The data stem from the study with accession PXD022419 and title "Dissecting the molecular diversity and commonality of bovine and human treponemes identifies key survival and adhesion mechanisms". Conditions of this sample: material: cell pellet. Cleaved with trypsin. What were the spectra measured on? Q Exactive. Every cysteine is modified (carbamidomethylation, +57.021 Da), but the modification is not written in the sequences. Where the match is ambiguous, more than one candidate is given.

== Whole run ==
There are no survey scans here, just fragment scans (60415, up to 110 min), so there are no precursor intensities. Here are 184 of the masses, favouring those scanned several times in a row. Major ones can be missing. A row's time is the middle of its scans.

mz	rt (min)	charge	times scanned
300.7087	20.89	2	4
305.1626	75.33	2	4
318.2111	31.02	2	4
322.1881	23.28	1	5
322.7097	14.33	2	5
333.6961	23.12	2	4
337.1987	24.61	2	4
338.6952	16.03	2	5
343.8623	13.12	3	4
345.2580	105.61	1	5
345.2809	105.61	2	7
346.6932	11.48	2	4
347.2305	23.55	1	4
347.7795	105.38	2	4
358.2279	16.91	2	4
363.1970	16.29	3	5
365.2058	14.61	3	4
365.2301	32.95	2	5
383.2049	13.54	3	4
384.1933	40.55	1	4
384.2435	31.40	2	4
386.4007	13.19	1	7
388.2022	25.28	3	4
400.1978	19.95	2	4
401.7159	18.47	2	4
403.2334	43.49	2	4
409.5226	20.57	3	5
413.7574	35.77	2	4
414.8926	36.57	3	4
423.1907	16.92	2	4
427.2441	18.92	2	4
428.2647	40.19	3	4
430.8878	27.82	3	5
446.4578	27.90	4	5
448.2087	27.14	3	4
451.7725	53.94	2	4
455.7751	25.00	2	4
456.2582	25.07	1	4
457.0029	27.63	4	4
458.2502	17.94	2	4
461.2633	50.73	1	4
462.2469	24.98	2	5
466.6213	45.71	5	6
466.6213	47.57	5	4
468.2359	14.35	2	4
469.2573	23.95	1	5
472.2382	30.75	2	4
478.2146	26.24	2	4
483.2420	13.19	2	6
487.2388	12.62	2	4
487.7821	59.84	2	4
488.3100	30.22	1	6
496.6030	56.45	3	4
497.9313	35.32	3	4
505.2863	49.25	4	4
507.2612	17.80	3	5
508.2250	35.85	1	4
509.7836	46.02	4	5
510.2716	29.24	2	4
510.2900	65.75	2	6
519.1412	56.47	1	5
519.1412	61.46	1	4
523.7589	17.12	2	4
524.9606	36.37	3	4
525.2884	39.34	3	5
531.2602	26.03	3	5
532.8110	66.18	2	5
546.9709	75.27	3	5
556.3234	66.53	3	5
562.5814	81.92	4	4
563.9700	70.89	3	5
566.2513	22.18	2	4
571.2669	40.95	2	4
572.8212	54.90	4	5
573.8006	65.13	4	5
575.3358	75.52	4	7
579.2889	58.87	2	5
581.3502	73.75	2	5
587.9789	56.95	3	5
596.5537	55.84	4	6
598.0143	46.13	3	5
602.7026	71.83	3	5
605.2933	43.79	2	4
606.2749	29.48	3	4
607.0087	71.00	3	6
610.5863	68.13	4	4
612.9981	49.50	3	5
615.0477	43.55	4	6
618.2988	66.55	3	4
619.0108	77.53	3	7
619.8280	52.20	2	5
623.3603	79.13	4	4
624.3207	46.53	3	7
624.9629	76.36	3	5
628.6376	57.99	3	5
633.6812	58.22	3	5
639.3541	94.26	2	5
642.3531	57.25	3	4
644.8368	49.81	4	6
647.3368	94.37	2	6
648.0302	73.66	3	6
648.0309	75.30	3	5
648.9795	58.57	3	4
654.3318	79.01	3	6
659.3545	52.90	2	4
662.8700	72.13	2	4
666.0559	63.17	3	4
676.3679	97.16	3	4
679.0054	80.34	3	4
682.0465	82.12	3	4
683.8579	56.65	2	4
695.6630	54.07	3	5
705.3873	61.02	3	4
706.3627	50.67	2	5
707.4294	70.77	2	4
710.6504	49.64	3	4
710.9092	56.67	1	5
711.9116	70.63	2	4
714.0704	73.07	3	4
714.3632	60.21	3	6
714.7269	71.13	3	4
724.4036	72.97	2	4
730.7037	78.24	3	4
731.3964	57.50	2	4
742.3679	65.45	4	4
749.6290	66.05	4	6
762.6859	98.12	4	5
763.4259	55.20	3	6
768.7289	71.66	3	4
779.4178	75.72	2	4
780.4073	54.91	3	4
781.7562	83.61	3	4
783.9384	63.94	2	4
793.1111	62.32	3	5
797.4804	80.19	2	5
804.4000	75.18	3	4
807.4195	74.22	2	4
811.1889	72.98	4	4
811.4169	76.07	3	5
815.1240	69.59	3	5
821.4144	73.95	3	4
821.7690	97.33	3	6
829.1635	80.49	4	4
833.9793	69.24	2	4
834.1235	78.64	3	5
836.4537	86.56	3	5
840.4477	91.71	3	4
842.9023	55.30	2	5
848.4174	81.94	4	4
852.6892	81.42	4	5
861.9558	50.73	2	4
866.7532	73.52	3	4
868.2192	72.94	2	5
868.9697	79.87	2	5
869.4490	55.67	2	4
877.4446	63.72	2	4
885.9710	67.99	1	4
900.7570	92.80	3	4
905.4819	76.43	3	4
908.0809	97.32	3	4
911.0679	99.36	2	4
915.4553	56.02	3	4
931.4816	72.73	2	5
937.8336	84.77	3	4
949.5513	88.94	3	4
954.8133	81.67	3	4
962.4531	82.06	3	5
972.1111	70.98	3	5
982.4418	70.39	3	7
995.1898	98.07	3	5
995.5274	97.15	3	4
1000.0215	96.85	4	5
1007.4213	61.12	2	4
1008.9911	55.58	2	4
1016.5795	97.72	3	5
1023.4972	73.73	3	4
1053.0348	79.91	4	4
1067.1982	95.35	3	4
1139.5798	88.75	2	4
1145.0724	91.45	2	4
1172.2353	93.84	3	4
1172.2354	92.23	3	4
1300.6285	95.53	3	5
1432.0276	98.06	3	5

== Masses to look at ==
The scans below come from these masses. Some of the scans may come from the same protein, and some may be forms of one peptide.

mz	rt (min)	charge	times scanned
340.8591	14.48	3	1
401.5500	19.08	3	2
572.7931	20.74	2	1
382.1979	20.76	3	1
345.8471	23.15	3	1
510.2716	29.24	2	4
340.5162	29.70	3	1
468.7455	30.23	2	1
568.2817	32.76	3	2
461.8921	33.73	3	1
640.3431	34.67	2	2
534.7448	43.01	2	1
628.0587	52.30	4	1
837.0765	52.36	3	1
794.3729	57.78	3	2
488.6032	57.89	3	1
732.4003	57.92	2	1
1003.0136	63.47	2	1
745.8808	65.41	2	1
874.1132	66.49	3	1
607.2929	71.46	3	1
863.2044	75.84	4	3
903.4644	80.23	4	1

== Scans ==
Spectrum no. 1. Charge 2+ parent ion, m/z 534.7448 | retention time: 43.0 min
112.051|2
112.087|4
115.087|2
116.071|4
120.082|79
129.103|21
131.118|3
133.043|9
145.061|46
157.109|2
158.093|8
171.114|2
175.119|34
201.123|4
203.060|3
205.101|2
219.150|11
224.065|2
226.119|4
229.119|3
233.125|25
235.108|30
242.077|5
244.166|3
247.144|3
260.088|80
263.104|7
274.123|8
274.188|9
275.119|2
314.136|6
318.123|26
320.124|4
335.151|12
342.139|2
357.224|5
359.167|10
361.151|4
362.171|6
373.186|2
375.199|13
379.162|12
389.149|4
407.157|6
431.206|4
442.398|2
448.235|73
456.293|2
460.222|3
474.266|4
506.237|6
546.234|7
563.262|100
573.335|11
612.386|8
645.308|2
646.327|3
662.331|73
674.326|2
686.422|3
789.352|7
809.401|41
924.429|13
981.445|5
Identified fragments:
y1 +R 175.119
y2 +C 335.151
y3 +L 448.235
y4 +D 563.262
y5 +V 662.331
y6 +F 809.401
y7 +D 924.429
y8 +G 981.445
b2 +SG 145.061
b3 +D 260.088
b4 +F 407.157
y1-H2O 157.109
y1-NH3 158.093
y2-NH3 318.123
y3-NH3 431.206
y4-NH3 546.234
y5-NH3 645.308
b3-H2O 242.077
b4-H2O 389.149
a4 379.162
internal DL-CO 201.123
internal FV-CO 219.150
internal DL 229.119
internal DF-CO 235.108
internal FV 247.144
internal DF 263.104
internal LC 274.123
internal GDF 320.124
internal DFV 362.171
imm(R-NH3) 112.087
imm(F) 120.082
imm(C(cam)) 133.043
Best match: SGDFVDLCR - 99%

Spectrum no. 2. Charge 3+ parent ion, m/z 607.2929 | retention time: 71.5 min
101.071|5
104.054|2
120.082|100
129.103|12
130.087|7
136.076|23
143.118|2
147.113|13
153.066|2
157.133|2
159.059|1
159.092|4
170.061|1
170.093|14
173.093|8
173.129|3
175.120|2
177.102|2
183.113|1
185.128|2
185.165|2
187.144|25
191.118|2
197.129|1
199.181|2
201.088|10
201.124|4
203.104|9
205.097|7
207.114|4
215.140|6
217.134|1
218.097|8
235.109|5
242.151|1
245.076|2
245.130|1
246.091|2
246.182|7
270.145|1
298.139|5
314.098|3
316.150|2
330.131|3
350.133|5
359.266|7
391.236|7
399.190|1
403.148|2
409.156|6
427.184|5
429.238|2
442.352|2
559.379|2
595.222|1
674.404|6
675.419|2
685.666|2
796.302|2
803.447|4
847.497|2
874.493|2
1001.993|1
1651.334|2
Identified fragments:
y1 +K 147.113
y2 +V 246.182
y3 +L 359.266
y5 +SI 559.379
y6 +D 674.404
y7 +E 803.447
y8 +A 874.493
b2 +NM 246.091
b3 +Y 409.156
b5 +AD 595.222
y1-H2O 129.103
y1-NH3 130.087
y8-NH3++ 429.238
a2 218.097
internal AE-CO 173.093
internal SI-CO 173.129
internal FG-CO 177.102
internal SI-H2O 183.113
internal AE 201.088
internal SI 201.124
internal FG 205.097
internal YA-CO 207.114
internal YA 235.109
internal ED 245.076
internal DSI-H2O 298.139
internal DSI 316.150
internal YAD 350.133
internal AEDS 403.148
imm(M) 104.054
imm(F) 120.082
imm(Y) 136.076
Best match: NMYADFGFAEDSILVK - 99%

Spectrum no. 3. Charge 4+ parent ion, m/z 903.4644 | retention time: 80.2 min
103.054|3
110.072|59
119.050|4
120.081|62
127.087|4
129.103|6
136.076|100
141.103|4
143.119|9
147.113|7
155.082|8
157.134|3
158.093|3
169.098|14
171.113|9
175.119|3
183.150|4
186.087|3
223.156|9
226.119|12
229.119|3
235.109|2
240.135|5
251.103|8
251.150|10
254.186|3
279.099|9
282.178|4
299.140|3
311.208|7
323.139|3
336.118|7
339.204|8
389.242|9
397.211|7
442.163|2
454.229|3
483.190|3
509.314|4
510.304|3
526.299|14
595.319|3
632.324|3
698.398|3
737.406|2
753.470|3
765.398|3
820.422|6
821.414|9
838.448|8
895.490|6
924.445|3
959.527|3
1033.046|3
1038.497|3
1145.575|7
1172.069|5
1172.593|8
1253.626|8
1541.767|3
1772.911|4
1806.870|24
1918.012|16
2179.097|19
Identified fragments:
y1 +K 147.113
y3 +IE 389.242
y4 +H 526.299
y14++ 838.448
y16 +EL 1918.012
y16++ 959.527
y17++ +F 1033.046
y20++ +YYD 1253.626
b2 +VA 171.113
b6 509.314
b8 +ID 737.406
y1-H2O 129.103
a2 143.119
internal GP-CO 127.087
internal PA-CO 141.103
internal GP 155.082
internal PA 169.098
internal LH-CO 223.156
internal GPA 226.119
internal ID 229.119
internal DY-CO 251.103
internal LH 251.150
internal DY 279.099
internal DYG 336.118
internal AIGP 339.204
internal PAID 397.211
internal YYD 442.163
internal DYGF 483.190
imm(H) 110.072
imm(F) 120.081
imm(Y) 136.076
Best match: VAIGPAIDYGFYYDFELPRPITDEDLLHIEK selected as M+1 - 90%

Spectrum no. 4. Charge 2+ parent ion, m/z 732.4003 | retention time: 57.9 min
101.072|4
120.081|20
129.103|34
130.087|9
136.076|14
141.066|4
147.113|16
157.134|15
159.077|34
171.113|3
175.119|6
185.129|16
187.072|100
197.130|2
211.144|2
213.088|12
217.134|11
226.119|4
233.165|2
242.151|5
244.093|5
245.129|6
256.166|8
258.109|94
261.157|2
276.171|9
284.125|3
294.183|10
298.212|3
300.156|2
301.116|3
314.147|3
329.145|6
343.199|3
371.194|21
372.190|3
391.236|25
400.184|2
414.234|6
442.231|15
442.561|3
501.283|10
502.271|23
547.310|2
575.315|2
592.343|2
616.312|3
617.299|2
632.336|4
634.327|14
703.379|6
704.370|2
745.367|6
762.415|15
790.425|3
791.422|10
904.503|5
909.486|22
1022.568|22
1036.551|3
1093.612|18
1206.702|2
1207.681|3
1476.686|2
Identified fragments:
y1 +K 147.113
y2 +F 294.183
y3 +P 391.236
y5 +DQ 634.327
y6 +K 762.415
y7 +F 909.486
y8 +L 1022.568
y9 +A 1093.612
y9++ 547.310
y10 +L 1206.702
b2 +DA 187.072
b3 +A 258.109
b4 +L 371.194
b5 +A 442.231
y1-H2O 129.103
y1-NH3 130.087
y2-H2O 276.171
y4-H2O 501.283
y4-NH3 502.271
y5-H2O 616.312
y5-NH3 617.299
a2 159.077
a4 343.199
a5 414.234
internal AL-CO 157.134
internal AL 185.129
internal PF-CO 217.134
internal QP 226.119
internal DQ 244.093
internal PF 245.129
internal AAL 256.166
internal LAL 298.212
internal KDQ 372.190
imm(Q) 101.072
imm(F) 120.081
Best match: DAALALFKDQPFK - 99%

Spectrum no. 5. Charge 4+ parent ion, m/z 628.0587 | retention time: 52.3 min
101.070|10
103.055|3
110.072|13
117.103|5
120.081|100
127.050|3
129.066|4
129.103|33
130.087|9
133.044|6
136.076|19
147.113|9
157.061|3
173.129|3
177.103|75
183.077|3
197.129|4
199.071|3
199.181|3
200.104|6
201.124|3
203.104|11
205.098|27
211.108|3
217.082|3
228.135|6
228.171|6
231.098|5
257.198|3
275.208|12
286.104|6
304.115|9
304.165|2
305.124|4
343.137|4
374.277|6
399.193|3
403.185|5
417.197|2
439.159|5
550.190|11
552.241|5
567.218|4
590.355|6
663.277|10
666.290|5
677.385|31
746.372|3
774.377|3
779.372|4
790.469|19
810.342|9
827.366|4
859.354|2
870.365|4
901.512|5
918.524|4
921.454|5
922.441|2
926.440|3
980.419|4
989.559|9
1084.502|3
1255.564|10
Identified fragments:
y1 +K 147.113
y2 +K 275.208
y3 +V 374.277
y5 +SE 590.355
y6 +S 677.385
y7 +I 790.469
y8 +Q 918.524
y9 +A 989.559
b2 +GF 205.098
b3 +V 304.165
y1-H2O 129.103
y1-NH3 130.087
y2-H2O 257.198
a2 177.103
internal IS-CO 173.129
internal SE-H2O 199.071
internal AQ 200.104
internal IS 201.124
internal TE-CO 203.104
internal SE 217.082
internal VQ 228.135
internal VK 228.171
internal TE 231.098
internal SSE-H2O 286.104
internal SSE 304.115
internal SSEV 403.185
internal ISSE 417.197
internal DDAH 439.159
imm(Q) 101.070
imm(H) 110.072
imm(F) 120.081
imm(C(cam)) 133.044
Best match: GFVQDDAHIFCTEAQISSEVKK - 99%

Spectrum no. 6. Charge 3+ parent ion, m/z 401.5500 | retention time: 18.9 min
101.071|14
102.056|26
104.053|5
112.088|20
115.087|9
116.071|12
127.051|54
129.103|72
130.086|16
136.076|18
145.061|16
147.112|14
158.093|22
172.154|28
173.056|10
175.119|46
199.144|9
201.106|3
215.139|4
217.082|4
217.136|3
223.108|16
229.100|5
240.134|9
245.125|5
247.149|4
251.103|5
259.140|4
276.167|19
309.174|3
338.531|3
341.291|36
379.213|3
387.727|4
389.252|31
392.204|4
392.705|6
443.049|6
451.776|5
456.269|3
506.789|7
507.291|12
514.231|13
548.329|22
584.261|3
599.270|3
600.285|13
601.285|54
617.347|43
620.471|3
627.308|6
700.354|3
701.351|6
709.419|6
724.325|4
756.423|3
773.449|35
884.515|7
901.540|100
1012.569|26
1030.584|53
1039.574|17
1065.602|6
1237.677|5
Identified fragments:
y1 +R 175.119
y2 +T 276.167
y3 +L 389.252
y5 +PM 617.347
y5++ 309.174
y6 +R 773.449
y7 +K 901.540
y8 +E 1030.584
b2 +GD 173.056
y1-NH3 158.093
y2-NH3 259.140
y6-NH3 756.423
y7-NH3 884.515
y8-H2O 1012.569
y8-H2O++ 506.789
a2 145.061
internal PM-CO 201.106
internal LT 215.139
internal PM 229.100
imm(E) 102.056
imm(M) 104.053
imm(R-NH3) 112.088
Best match: GDEKRPMLTR - 99%

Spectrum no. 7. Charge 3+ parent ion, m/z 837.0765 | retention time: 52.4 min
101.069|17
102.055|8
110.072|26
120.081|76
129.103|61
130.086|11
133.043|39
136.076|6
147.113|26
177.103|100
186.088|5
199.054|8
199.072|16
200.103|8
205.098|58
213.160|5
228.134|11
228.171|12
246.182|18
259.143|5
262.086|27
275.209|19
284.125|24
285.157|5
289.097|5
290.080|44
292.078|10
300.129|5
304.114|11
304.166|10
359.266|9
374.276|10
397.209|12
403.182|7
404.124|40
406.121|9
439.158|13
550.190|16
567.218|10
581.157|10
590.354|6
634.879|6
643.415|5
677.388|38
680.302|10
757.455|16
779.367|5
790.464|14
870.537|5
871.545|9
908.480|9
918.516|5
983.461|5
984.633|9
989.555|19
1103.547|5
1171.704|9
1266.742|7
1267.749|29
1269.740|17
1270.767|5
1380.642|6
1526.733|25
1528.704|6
The same neutral mass as scan 5, at another charge and at about the same time. The peaks in common include that scan's y1, y2, y3, y5, y6, y7, y8 and y9.
Identified fragments:
y1 +K 147.113
y2 +K 275.209
y3 +V 374.276
y5 +SE 590.354
y6 +S 677.388
y7 +I 790.464
y8 +Q 918.516
y9 +A 989.555
y13 1526.733
y19++ 1103.547
b2 +GF 205.098
b3 +V 304.166
b9 983.461
y1-H2O 129.103
y1-NH3 130.086
a2 177.103
internal AQ 200.103
internal VQ 228.134
internal VK 228.171
internal CT 262.086
internal SSE 304.114
internal SSEV 403.182
internal DDAH 439.158
imm(E) 102.055
imm(H) 110.072
imm(F) 120.081
imm(C(cam)) 133.043
Best match: GFVQDDAHIFCTEAQISSEVKK - 99%

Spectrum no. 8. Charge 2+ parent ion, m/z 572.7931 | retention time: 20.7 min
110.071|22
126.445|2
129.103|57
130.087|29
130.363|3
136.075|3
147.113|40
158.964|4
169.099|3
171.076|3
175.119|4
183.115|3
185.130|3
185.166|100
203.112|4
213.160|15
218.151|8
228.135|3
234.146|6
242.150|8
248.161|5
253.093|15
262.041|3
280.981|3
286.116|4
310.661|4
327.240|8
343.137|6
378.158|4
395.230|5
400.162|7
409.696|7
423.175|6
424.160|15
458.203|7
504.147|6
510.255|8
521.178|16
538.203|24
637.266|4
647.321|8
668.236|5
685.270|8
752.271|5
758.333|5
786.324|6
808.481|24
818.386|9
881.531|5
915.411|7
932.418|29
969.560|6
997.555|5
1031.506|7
Identified fragments:
y1 +K 147.113
y2 +T 248.161
y3 +F 395.230
y4 +D 510.255
y5 +H 647.321
y7 +GN 818.386
y7++ 409.696
y8 +N 932.418
y9 +V 1031.506
b2 +IV 213.160
y1-H2O 129.103
y1-NH3 130.087
y8-NH3 915.411
y8-NH3++ 458.203
a2 185.166
internal HD 253.093
internal NGN 286.116
internal HDF 400.162
internal NGNH 423.175
internal GNHD 424.160
imm(H) 110.071
Best match: IVNGNHDFTK - 99%

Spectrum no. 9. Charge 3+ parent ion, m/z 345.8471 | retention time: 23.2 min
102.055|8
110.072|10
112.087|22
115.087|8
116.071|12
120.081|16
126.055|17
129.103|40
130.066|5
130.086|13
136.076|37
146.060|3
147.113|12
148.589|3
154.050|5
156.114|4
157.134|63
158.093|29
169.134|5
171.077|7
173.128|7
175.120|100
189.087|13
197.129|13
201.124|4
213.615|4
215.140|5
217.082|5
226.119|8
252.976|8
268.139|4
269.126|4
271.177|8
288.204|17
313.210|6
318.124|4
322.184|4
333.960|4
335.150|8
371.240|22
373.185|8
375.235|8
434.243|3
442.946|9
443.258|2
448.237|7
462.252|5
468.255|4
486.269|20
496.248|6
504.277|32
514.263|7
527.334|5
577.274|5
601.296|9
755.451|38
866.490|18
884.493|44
Identified fragments:
y1 +R 175.120
y2 +I 288.204
b2 +SE 217.082
b3 +R 373.185
b4 +L 486.269
b5 +D 601.296
y1-NH3 158.093
y2-NH3 271.177
y3-CH4SO 371.240
y6-CH4SO 755.451
y7-CH4SO 884.493
b4-H2O 468.255
a2 189.087
internal ERLD 514.263
imm(E) 102.055
imm(R-NH3) 112.087
Best match: SERLDM(ox)IR - 99%

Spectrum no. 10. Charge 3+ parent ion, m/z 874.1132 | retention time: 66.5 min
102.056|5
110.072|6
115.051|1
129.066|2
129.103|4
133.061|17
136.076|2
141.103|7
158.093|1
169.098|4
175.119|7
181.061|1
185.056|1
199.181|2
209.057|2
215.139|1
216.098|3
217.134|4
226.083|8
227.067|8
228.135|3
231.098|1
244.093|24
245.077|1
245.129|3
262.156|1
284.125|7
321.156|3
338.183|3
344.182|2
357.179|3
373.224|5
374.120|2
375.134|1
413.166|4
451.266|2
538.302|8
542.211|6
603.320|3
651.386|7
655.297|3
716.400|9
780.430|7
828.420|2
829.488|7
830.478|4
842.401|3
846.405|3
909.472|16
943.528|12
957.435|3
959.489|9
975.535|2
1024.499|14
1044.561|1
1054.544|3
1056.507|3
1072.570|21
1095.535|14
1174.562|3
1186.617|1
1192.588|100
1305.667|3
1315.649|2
Identified fragments:
y1 +R 175.119
y2 +Y 338.183
y3 +I 451.266
y4 +S 538.302
y5 +I 651.386
y6 +E 780.430
y7 +E 909.472
y8 +D 1024.499
y9 +A 1095.535
y10 +P 1192.588
y11 +L 1305.667
b2 +DQ 244.093
b7 846.405
b8 +L 959.489
b9 +I 1072.570
b10 +N 1186.617
b11 +E 1315.649
y1-NH3 158.093
y2-NH3 321.156
y10-H2O 1174.562
b2-H2O 226.083
b2-NH3 227.067
a2 216.098
internal PA-CO 141.103
internal PA 169.098
internal PF-CO 217.134
internal IN 228.135
internal TE 231.098
internal DE 245.077
internal PF 245.129
internal PAD 284.125
internal TEL 344.182
internal INE 357.179
internal PFK 373.224
internal DEE 374.120
internal PADE 413.166
internal PADEE 542.211
internal PFKTE 603.320
internal PADEEI 655.297
internal PFKTEL 716.400
imm(E) 102.056
imm(Y) 136.076
Best match: DQPFKTELINELPADEEISIYR - 99%

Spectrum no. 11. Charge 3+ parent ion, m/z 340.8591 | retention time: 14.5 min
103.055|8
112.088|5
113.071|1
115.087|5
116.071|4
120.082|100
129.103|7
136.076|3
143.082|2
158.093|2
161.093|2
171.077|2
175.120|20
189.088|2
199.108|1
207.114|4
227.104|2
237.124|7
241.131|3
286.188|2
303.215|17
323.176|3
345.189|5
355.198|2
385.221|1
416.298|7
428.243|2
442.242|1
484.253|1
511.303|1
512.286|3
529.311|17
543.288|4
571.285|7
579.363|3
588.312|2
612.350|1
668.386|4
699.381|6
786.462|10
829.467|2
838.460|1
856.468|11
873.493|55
Identified fragments:
y1 +R 175.120
y2 +K 303.215
y4 +PE 529.311
y6 +TR 786.462
y7 +S 873.493
y1-NH3 158.093
y2-NH3 286.188
y4-H2O 511.303
y4-NH3 512.286
y5-NH3 668.386
y6-NH3++ 385.221
y7-NH3 856.468
y7-H2O++ 428.243
a2 207.114
internal ST-CO 161.093
internal ST-H2O 171.077
internal ST 189.088
internal PE-CO 199.108
internal PE 227.104
internal STR 345.189
internal PEK 355.198
internal STRP 442.242
internal TRPE 484.253
imm(R-NH3) 112.088
imm(F) 120.082
Best match: FSTRPEKR - 99%

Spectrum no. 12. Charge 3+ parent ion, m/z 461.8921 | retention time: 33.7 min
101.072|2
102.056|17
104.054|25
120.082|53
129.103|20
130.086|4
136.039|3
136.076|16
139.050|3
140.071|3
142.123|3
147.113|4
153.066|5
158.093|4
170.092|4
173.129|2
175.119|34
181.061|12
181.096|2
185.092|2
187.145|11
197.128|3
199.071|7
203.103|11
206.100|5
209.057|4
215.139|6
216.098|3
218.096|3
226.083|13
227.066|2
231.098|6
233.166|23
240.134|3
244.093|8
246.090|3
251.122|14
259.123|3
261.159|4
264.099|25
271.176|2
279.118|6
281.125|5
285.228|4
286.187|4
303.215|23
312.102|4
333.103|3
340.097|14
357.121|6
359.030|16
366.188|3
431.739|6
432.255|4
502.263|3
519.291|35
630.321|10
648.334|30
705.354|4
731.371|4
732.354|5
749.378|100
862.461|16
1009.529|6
Identified fragments:
y1 +R 175.119
y2 +K 303.215
y3 +E 432.255
y4 +S 519.291
y5 +E 648.334
y6 +T 749.378
y7 +I 862.461
y7++ 431.739
y8 +F 1009.529
b2 +EN 244.093
y1-NH3 158.093
y2-NH3 286.187
y4-NH3 502.263
y5-H2O 630.321
y6-H2O 731.371
y6-NH3 732.354
y6-H2O++ 366.188
b2-H2O 226.083
b2-NH3 227.066
b3-H2O 357.121
a1 102.056
a2 216.098
internal IT-CO 187.145
internal IT-H2O 197.128
internal TE-CO 203.103
internal IT 215.139
internal NM-CO 218.096
internal TE 231.098
internal FI-CO 233.166
internal NM 246.090
internal MF-CO 251.122
internal FI 261.159
internal MF 279.118
imm(M) 104.054
imm(F) 120.082
Best match: ENMFITESEKR - 99%

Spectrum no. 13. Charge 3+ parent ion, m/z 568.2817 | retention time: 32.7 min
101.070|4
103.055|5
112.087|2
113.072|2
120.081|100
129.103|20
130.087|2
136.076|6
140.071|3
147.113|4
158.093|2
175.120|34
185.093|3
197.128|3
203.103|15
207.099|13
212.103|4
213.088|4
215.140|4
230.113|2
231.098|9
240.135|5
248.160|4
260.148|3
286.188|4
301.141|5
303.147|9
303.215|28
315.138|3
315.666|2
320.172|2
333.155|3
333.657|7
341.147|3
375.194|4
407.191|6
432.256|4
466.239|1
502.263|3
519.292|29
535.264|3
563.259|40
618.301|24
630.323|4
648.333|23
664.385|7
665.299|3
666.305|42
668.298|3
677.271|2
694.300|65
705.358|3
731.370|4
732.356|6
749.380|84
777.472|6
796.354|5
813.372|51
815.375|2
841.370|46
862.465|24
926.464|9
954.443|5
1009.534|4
Against scan 12, this peptide measures about 319.17 Da heavier. The peaks in common include scan 12's y1, y2, y3, y4, y5, y6, y7 and y8. Moved by the same mass: that scan's b2 to 563.259 (b4 here).
Identified fragments:
y1 +R 175.120
y2 +K 303.215
y3 +E 432.256
y4 +S 519.292
y4++ 260.148
y5 +E 648.333
y6 +T 749.380
y6++ 375.194
y7 +I 862.465
y8 +F 1009.534
b2 +YR 320.172
b4 +EN 563.259
b5 +M 694.300
b6 +F 841.370
y1-NH3 158.093
y2-NH3 286.188
y4-NH3 502.263
y5-H2O 630.323
y5-H2O++ 315.666
y6-H2O 731.370
y6-NH3 732.356
b2-NH3 303.147
b5-NH3 677.271
a4 535.264
a5 666.305
a6 813.372
internal IT-H2O 197.128
internal TE-CO 203.103
internal TE-H2O 213.088
internal IT 215.140
internal TE 231.098
imm(R-NH3) 112.087
imm(F) 120.081
imm(Y) 136.076
Best match: YRENMFITESEKR - 99%

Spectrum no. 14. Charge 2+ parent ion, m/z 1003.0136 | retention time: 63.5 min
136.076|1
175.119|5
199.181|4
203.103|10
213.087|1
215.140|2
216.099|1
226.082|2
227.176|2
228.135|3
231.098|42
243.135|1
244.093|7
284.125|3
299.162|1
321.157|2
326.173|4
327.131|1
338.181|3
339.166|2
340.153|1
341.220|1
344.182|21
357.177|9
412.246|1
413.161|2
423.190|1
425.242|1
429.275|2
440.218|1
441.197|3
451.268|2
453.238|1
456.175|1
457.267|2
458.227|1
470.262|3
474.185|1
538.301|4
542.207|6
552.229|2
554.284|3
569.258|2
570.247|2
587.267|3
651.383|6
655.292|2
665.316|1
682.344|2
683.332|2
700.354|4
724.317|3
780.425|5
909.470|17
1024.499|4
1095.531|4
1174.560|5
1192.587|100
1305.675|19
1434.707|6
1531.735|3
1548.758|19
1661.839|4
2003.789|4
Against scan 10, the neutral mass is about 615.31 Da lighter. Shared peaks include that scan's y4, y5, y6, y7, y8, y9, y10 and y11. Moved by the same mass: scan 10's b7 to 231.098 (b2 here), b8 to 344.182 (b3 here), b9 to 457.267 (b4 here), b11 to 700.354 (b6 here).
Identified fragments:
y1 +R 175.119
y2 +Y 338.181
y3 +I 451.268
y4 +S 538.301
y5 +I 651.383
y6 +E 780.425
y7 +E 909.470
y8 +D 1024.499
y9 +A 1095.531
y10 +P 1192.587
y11 +L 1305.675
y12 +E 1434.707
y13 +N 1548.758
y14 +I 1661.839
b2 +TE 231.098
b3 +L 344.182
b4 +I 457.267
b6 +NE 700.354
y2-NH3 321.157
y13-NH3 1531.735
b2-H2O 213.087
b3-H2O 326.173
b5-NH3 554.284
b6-H2O 682.344
b6-NH3 683.332
a2 203.103
a4 429.275
internal LI-CO 199.181
internal EL-CO 215.140
internal NE-CO 216.099
internal NE-H2O 226.082
internal LI 227.176
internal IN 228.135
internal EL 243.135
internal NE 244.093
internal PAD 284.125
internal INE-H2O 339.166
internal LIN 341.220
internal INE 357.177
internal ELIN 470.262
internal PADEE 542.207
internal PADEEI 655.292
imm(Y) 136.076
Best match: TELINELPADEEISIYR - 99%

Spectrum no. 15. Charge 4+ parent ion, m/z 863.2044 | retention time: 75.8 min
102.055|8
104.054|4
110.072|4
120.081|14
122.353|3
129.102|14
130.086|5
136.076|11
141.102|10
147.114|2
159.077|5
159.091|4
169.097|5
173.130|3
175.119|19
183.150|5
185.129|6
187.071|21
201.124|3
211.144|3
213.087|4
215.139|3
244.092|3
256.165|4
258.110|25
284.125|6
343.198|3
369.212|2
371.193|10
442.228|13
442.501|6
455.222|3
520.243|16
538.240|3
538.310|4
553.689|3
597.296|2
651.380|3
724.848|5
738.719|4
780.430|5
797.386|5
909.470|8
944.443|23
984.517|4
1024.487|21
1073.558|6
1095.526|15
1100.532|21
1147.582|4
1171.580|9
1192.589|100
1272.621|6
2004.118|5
Compared with scan 10, the neutral mass is about 829.47 Da heavier. The peaks in common include scan 10's y1, y5, y6, y7, y8, y9 and y10. Shifted by that mass: scan 10's b2 to 1073.558 (b10 here).
Identified fragments:
y1 +R 175.119
y5 651.380
y6 +E 780.430
y7 +E 909.470
y8 +D 1024.487
y9 +A 1095.526
y10 +P 1192.589
b2 +DA 187.071
b3 +A 258.110
b4 +L 371.193
b5 +A 442.228
b10 1073.558
a2 159.077
a4 343.198
internal PA-CO 141.102
internal PA 169.097
internal IS-CO 173.130
internal LP-CO 183.150
internal AL 185.129
internal IS 201.124
internal LP 211.144
internal DQ 244.092
internal AAL 256.165
internal PAD 284.125
imm(E) 102.055
imm(F) 120.081
imm(Y) 136.076
Best match: DAALALFKDQPFKTELINELPADEEISIYR - 90%

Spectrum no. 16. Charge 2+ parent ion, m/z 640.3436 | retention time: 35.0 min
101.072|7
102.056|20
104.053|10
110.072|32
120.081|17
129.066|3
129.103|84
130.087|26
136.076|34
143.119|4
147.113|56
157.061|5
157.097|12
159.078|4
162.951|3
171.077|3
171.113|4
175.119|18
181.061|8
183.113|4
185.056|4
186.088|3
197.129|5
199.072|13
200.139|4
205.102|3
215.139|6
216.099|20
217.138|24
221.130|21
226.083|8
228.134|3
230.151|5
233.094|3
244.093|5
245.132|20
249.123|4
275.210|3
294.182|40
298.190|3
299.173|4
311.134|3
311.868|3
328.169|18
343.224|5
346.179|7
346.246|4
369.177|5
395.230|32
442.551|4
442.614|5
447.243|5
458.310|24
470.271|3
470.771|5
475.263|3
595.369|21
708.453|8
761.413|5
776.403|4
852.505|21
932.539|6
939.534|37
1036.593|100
Identified fragments:
y1 +R 175.119
y4 +GIL 458.310
y5 +H 595.369
y6 +L 708.453
y8 +GS 852.505
y9 +S 939.534
y9++ 470.271
y10 +P 1036.593
b2 +NE 244.093
b2-H2O 226.083
a2 216.099
imm(E) 102.056
imm(H) 110.072
Best match: NEPSGSLHGILR - 99%

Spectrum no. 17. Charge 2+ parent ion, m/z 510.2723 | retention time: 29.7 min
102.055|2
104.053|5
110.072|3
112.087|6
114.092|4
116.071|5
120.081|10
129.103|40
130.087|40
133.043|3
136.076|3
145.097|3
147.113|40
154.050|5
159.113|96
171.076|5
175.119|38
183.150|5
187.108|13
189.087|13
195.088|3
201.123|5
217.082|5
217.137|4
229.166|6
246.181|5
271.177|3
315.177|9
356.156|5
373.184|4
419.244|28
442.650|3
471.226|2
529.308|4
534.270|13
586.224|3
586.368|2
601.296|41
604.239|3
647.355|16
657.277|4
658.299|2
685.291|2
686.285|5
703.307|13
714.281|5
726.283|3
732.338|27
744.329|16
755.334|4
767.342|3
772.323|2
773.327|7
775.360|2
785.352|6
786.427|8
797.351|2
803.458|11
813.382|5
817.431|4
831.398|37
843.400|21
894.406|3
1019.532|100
Compared with scan 9, the neutral mass is about 15.99 Da lighter. Shared peaks include that scan's b2, b3, b5 and y1.
Identified fragments:
y1 +R 175.119
y3 +MI 419.244
y4 +D 534.270
y5 +L 647.355
y6 +R 803.458
b2 +SE 217.082
b3 +R 373.184
b5 +LD 601.296
b6 +M 732.338
y2-NH3 271.177
y5-H2O++ 315.177
y6-NH3 786.427
b3-NH3 356.156
a2 189.087
prec 1019.532
imm(E) 102.055
imm(M) 104.053
imm(R-NH3) 112.087
Best match: SERLDMIR - 99%

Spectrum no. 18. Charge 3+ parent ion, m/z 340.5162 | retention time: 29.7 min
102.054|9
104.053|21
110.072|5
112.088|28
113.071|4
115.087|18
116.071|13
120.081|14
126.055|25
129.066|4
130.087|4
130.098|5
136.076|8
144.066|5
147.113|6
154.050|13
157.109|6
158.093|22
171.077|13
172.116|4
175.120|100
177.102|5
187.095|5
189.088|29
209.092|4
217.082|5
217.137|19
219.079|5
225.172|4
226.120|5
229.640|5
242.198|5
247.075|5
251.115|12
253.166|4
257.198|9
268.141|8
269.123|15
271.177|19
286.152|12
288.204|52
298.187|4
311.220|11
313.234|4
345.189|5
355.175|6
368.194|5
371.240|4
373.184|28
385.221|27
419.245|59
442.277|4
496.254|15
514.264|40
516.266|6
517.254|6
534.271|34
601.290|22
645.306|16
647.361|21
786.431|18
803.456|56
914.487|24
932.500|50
Same neutral mass as scan 17, at another charge and at about the same time. The peaks in common include that scan's b2, b3, b5, y1, y3, y4, y5 and y6.
Identified fragments:
y1 +R 175.120
y2 +I 288.204
y3 +M 419.245
y4 +D 534.271
y5 +L 647.361
y6 +R 803.456
y7 +E 932.500
b2 +SE 217.082
b3 +R 373.184
b3++ 187.095
b5 +LD 601.290
y1-H2O 157.109
y1-NH3 158.093
y2-NH3 271.177
y4-H2O 516.266
y6-NH3 786.431
y7-H2O 914.487
b3-H2O 355.175
a2 189.088
a3 345.189
internal DM-CO 219.079
internal DM 247.075
internal ER-H2O 268.141
internal ER 286.152
internal RLD 385.221
internal ERLD 514.264
imm(E) 102.054
imm(M) 104.053
imm(R-NH3) 112.088
Best match: SERLDMIR - 99%

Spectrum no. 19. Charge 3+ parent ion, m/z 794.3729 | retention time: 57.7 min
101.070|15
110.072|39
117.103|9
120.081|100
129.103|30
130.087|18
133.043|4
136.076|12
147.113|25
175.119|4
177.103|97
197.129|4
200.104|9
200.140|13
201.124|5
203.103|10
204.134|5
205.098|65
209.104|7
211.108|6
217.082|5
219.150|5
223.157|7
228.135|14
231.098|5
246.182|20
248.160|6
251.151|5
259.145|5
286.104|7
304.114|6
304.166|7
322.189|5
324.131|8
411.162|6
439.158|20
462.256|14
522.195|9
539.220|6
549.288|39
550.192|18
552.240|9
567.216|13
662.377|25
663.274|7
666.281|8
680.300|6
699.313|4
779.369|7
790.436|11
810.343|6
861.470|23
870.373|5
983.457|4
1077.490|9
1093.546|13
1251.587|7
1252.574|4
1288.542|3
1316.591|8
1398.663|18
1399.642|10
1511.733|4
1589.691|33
Relative to scan 5, the neutral mass is about 128.11 Da lighter. The peaks in common include scan 5's b2, b3 and y1. Shifted by that mass: that scan's y5 to 462.256 (y4 here), y6 to 549.288 (y5 here), y9 to 861.470 (y8 here).
Identified fragments:
y1 +K 147.113
y2 +V 246.182
y4 +SE 462.256
y5 +S 549.288
y6 +I 662.377
y7 +Q 790.436
y8 +A 861.470
y11 +CTE 1251.587
y12 +F 1398.663
y13 +I 1511.733
b2 +GF 205.098
b3 +V 304.166
b8 870.373
b9 +I 983.457
y1-H2O 129.103
y1-NH3 130.087
a2 177.103
internal AQ 200.104
internal VQ-CO 200.140
internal IS 201.124
internal TE-CO 203.103
internal AH 209.104
internal SE 217.082
internal HI-CO 223.157
internal VQ 228.135
internal TE 231.098
internal HI 251.151
internal SSE-H2O 286.104
internal SSE 304.114
internal AHI 322.189
internal DAH 324.131
internal DDAH 439.158
imm(Q) 101.070
imm(H) 110.072
imm(F) 120.081
imm(C(cam)) 133.043
Best match: GFVQDDAHIFCTEAQISSEVK - 90%

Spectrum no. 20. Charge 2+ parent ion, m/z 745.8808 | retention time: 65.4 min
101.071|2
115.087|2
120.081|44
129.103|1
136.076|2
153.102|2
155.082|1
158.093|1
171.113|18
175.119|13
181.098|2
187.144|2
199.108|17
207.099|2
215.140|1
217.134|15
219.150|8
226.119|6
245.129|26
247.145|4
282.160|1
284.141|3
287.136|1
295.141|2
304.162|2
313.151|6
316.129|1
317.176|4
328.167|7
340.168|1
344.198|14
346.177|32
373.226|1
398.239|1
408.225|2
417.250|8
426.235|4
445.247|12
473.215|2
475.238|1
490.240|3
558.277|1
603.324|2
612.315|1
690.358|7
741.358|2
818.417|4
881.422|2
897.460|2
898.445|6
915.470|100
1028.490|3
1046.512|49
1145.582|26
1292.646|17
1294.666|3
Identified fragments:
y1 +R 175.119
y2 +E 304.162
y3 +W 490.240
y4 +L 603.324
y5 +S 690.358
y6 +Q 818.417
y7 +P 915.470
y8 +M 1046.512
y9 +V 1145.582
y10 +F 1292.646
b2 +TP 199.108
b3 +F 346.177
b4 +V 445.247
y1-NH3 158.093
y2-NH3 287.136
y3-NH3 473.215
y7-H2O 897.460
y7-NH3 898.445
b2-H2O 181.098
b3-H2O 328.167
b5-H2O 558.277
a2 171.113
a4 417.250
internal PF-CO 217.134
internal FV-CO 219.150
internal PQ 226.119
internal PF 245.129
internal FV 247.145
internal PQS-H2O 295.141
internal PQS 313.151
internal WE 316.129
internal PFV 344.198
internal PQSL 426.235
internal PFVM 475.238
internal PQSLW 612.315
internal PQSLWE 741.358
imm(Q) 101.071
imm(F) 120.081
Best match: TPFVMPQSLWER - 99%

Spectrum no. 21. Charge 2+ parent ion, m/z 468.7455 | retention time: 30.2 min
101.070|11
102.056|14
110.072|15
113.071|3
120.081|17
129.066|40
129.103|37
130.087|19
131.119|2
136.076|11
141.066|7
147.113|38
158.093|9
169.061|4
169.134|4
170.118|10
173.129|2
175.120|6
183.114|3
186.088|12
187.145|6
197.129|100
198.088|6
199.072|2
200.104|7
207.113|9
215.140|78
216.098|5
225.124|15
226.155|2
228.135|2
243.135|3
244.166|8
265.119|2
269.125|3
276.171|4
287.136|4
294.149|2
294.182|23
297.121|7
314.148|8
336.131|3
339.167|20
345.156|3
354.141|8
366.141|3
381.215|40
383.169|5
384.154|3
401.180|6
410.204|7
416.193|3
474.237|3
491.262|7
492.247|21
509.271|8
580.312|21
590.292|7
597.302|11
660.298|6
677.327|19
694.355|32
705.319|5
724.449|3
Identified fragments:
y1 +K 147.113
y2 +F 294.182
y3 +S 381.215
y4 +Q 509.271
y5 +A 580.312
y6 +N 694.355
b2 +EI 243.135
y1-H2O 129.103
y1-NH3 130.087
y2-H2O 276.171
y4-H2O 491.262
y4-NH3 492.247
y6-NH3 677.327
b2-H2O 225.124
b3-H2O 339.167
b4-H2O 410.204
a1 102.056
a2 215.140
internal NA-CO 158.093
internal NA 186.088
internal QS-H2O 198.088
internal AQ 200.104
internal QS 216.098
internal IN 228.135
internal AQS-H2O 269.125
internal AQS 287.136
internal NAQ 314.148
internal NAQS 401.180
imm(Q) 101.070
imm(F) 120.081
Best match: EINAQSFK - 99%

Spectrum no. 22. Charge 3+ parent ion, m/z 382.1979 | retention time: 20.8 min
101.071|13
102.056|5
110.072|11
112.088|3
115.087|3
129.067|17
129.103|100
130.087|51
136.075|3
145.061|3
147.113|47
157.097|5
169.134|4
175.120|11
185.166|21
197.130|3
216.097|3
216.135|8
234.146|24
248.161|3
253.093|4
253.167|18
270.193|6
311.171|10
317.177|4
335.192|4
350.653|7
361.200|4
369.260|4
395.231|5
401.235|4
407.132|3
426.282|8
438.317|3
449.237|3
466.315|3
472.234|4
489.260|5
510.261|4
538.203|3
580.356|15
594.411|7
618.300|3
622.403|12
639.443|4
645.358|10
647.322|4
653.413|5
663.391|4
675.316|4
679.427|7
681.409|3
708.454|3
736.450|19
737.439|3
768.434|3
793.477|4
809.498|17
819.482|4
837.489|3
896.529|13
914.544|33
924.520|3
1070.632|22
Same neutral mass as scan 8, at another charge and at about the same time. The peaks in common include that scan's y1, y2, y3, y4 and y5.
Identified fragments:
y1 +K 147.113
y2 +T 248.161
y3 +F 395.231
y4 +D 510.261
y5 +H 647.322
y1-H2O 129.103
y1-NH3 130.087
b6-NH3 618.300
a2 185.166
imm(H) 110.072
Best match: IVNGNHDFTK - 99%
Probably co-isolated: AGVIRPVNTSK, charge 3, m/z 381.23; its peaks: b2 129.067, y2 234.146, y3 335.192, y4 449.237, y6 645.358, y8 914.544, y10 1070.632

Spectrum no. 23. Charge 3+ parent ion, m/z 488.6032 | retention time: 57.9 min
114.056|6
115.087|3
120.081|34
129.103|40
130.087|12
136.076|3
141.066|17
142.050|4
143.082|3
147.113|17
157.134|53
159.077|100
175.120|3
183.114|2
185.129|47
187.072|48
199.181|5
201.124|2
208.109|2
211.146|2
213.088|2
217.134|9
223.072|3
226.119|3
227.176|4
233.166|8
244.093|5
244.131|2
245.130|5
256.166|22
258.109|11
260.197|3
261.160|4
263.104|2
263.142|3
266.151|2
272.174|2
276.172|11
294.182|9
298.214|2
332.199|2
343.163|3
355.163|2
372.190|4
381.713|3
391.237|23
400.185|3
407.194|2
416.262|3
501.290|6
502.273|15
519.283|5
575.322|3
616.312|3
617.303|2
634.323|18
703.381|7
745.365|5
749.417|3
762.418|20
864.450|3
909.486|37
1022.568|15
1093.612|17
Same neutral mass as scan 4, at another charge and at about the same time. Shared peaks include that scan's y1, y2, y3, y5, y6, y7, y8 and y9.
Identified fragments:
y1 +K 147.113
y2 +F 294.182
y3 +P 391.237
y5 +DQ 634.323
y6 +K 762.418
y6++ 381.713
y7 +F 909.486
y8 +L 1022.568
y9 +A 1093.612
b2 +DA 187.072
b3 +A 258.109
y1-H2O 129.103
y1-NH3 130.087
y2-H2O 276.172
y4-NH3 502.273
y5-H2O 616.312
a2 159.077
internal AA-CO 115.087
internal AA 143.082
internal AL-CO 157.134
internal AL 185.129
internal PF-CO 217.134
internal QP 226.119
internal LF-CO 233.166
internal DQ 244.093
internal KD 244.131
internal PF 245.130
internal AAL 256.166
internal LF 261.160
internal LAL 298.214
internal ALF 332.199
internal KDQ 372.190
imm(F) 120.081
Best match: DAALALFKDQPFK - 99%

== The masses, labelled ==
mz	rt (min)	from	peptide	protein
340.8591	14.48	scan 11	FSTRPEKR	thrS
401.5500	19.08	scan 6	GDEKRPMLTR	thrS
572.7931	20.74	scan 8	IVNGNHDFTK	thrS
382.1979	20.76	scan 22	IVNGNHDFTK	thrS
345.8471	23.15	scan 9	SERLDM(ox)IR	thrS
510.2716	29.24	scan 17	SERLDMIR	thrS
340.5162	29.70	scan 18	SERLDMIR	thrS
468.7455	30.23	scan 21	EINAQSFK	thrS
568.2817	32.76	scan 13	YRENMFITESEKR	thrS
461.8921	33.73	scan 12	ENMFITESEKR	thrS
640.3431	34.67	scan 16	NEPSGSLHGILR	thrS
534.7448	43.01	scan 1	SGDFVDLCR	thrS
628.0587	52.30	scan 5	GFVQDDAHIFCTEAQISSEVKK	thrS
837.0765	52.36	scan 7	GFVQDDAHIFCTEAQISSEVKK	thrS
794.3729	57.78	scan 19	GFVQDDAHIFCTEAQISSEVK	thrS
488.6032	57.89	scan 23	DAALALFKDQPFK	thrS
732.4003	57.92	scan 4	DAALALFKDQPFK	thrS
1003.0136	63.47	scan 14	TELINELPADEEISIYR	thrS
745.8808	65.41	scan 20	TPFVMPQSLWER	thrS
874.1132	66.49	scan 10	DQPFKTELINELPADEEISIYR	thrS
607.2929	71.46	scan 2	NMYADFGFAEDSILVK	thrS
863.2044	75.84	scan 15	DAALALFKDQPFKTELINELPADEEISIYR	thrS
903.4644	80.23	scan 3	VAIGPAIDYGFYYDFELPRPITDEDLLHIEK selected as M+1	thrS

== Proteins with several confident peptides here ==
- Scans 1, 2, 3, 4, 5, 6, 7, 8, 9, 10, 11, 12, 13, 14, 15, 16, 17, 18, 19, 20, 21, 22 and 23: 18 peptides of Threonine--tRNA ligase (thrS, A0A0B7GZ01, Treponema phagedenis). These scans cover residues 6-13, 33-63, 68-77, 83-121, 130-137, 148-157, 235-246, 253-265, 304-315, 318-339 and 346-369 of its 583 residues.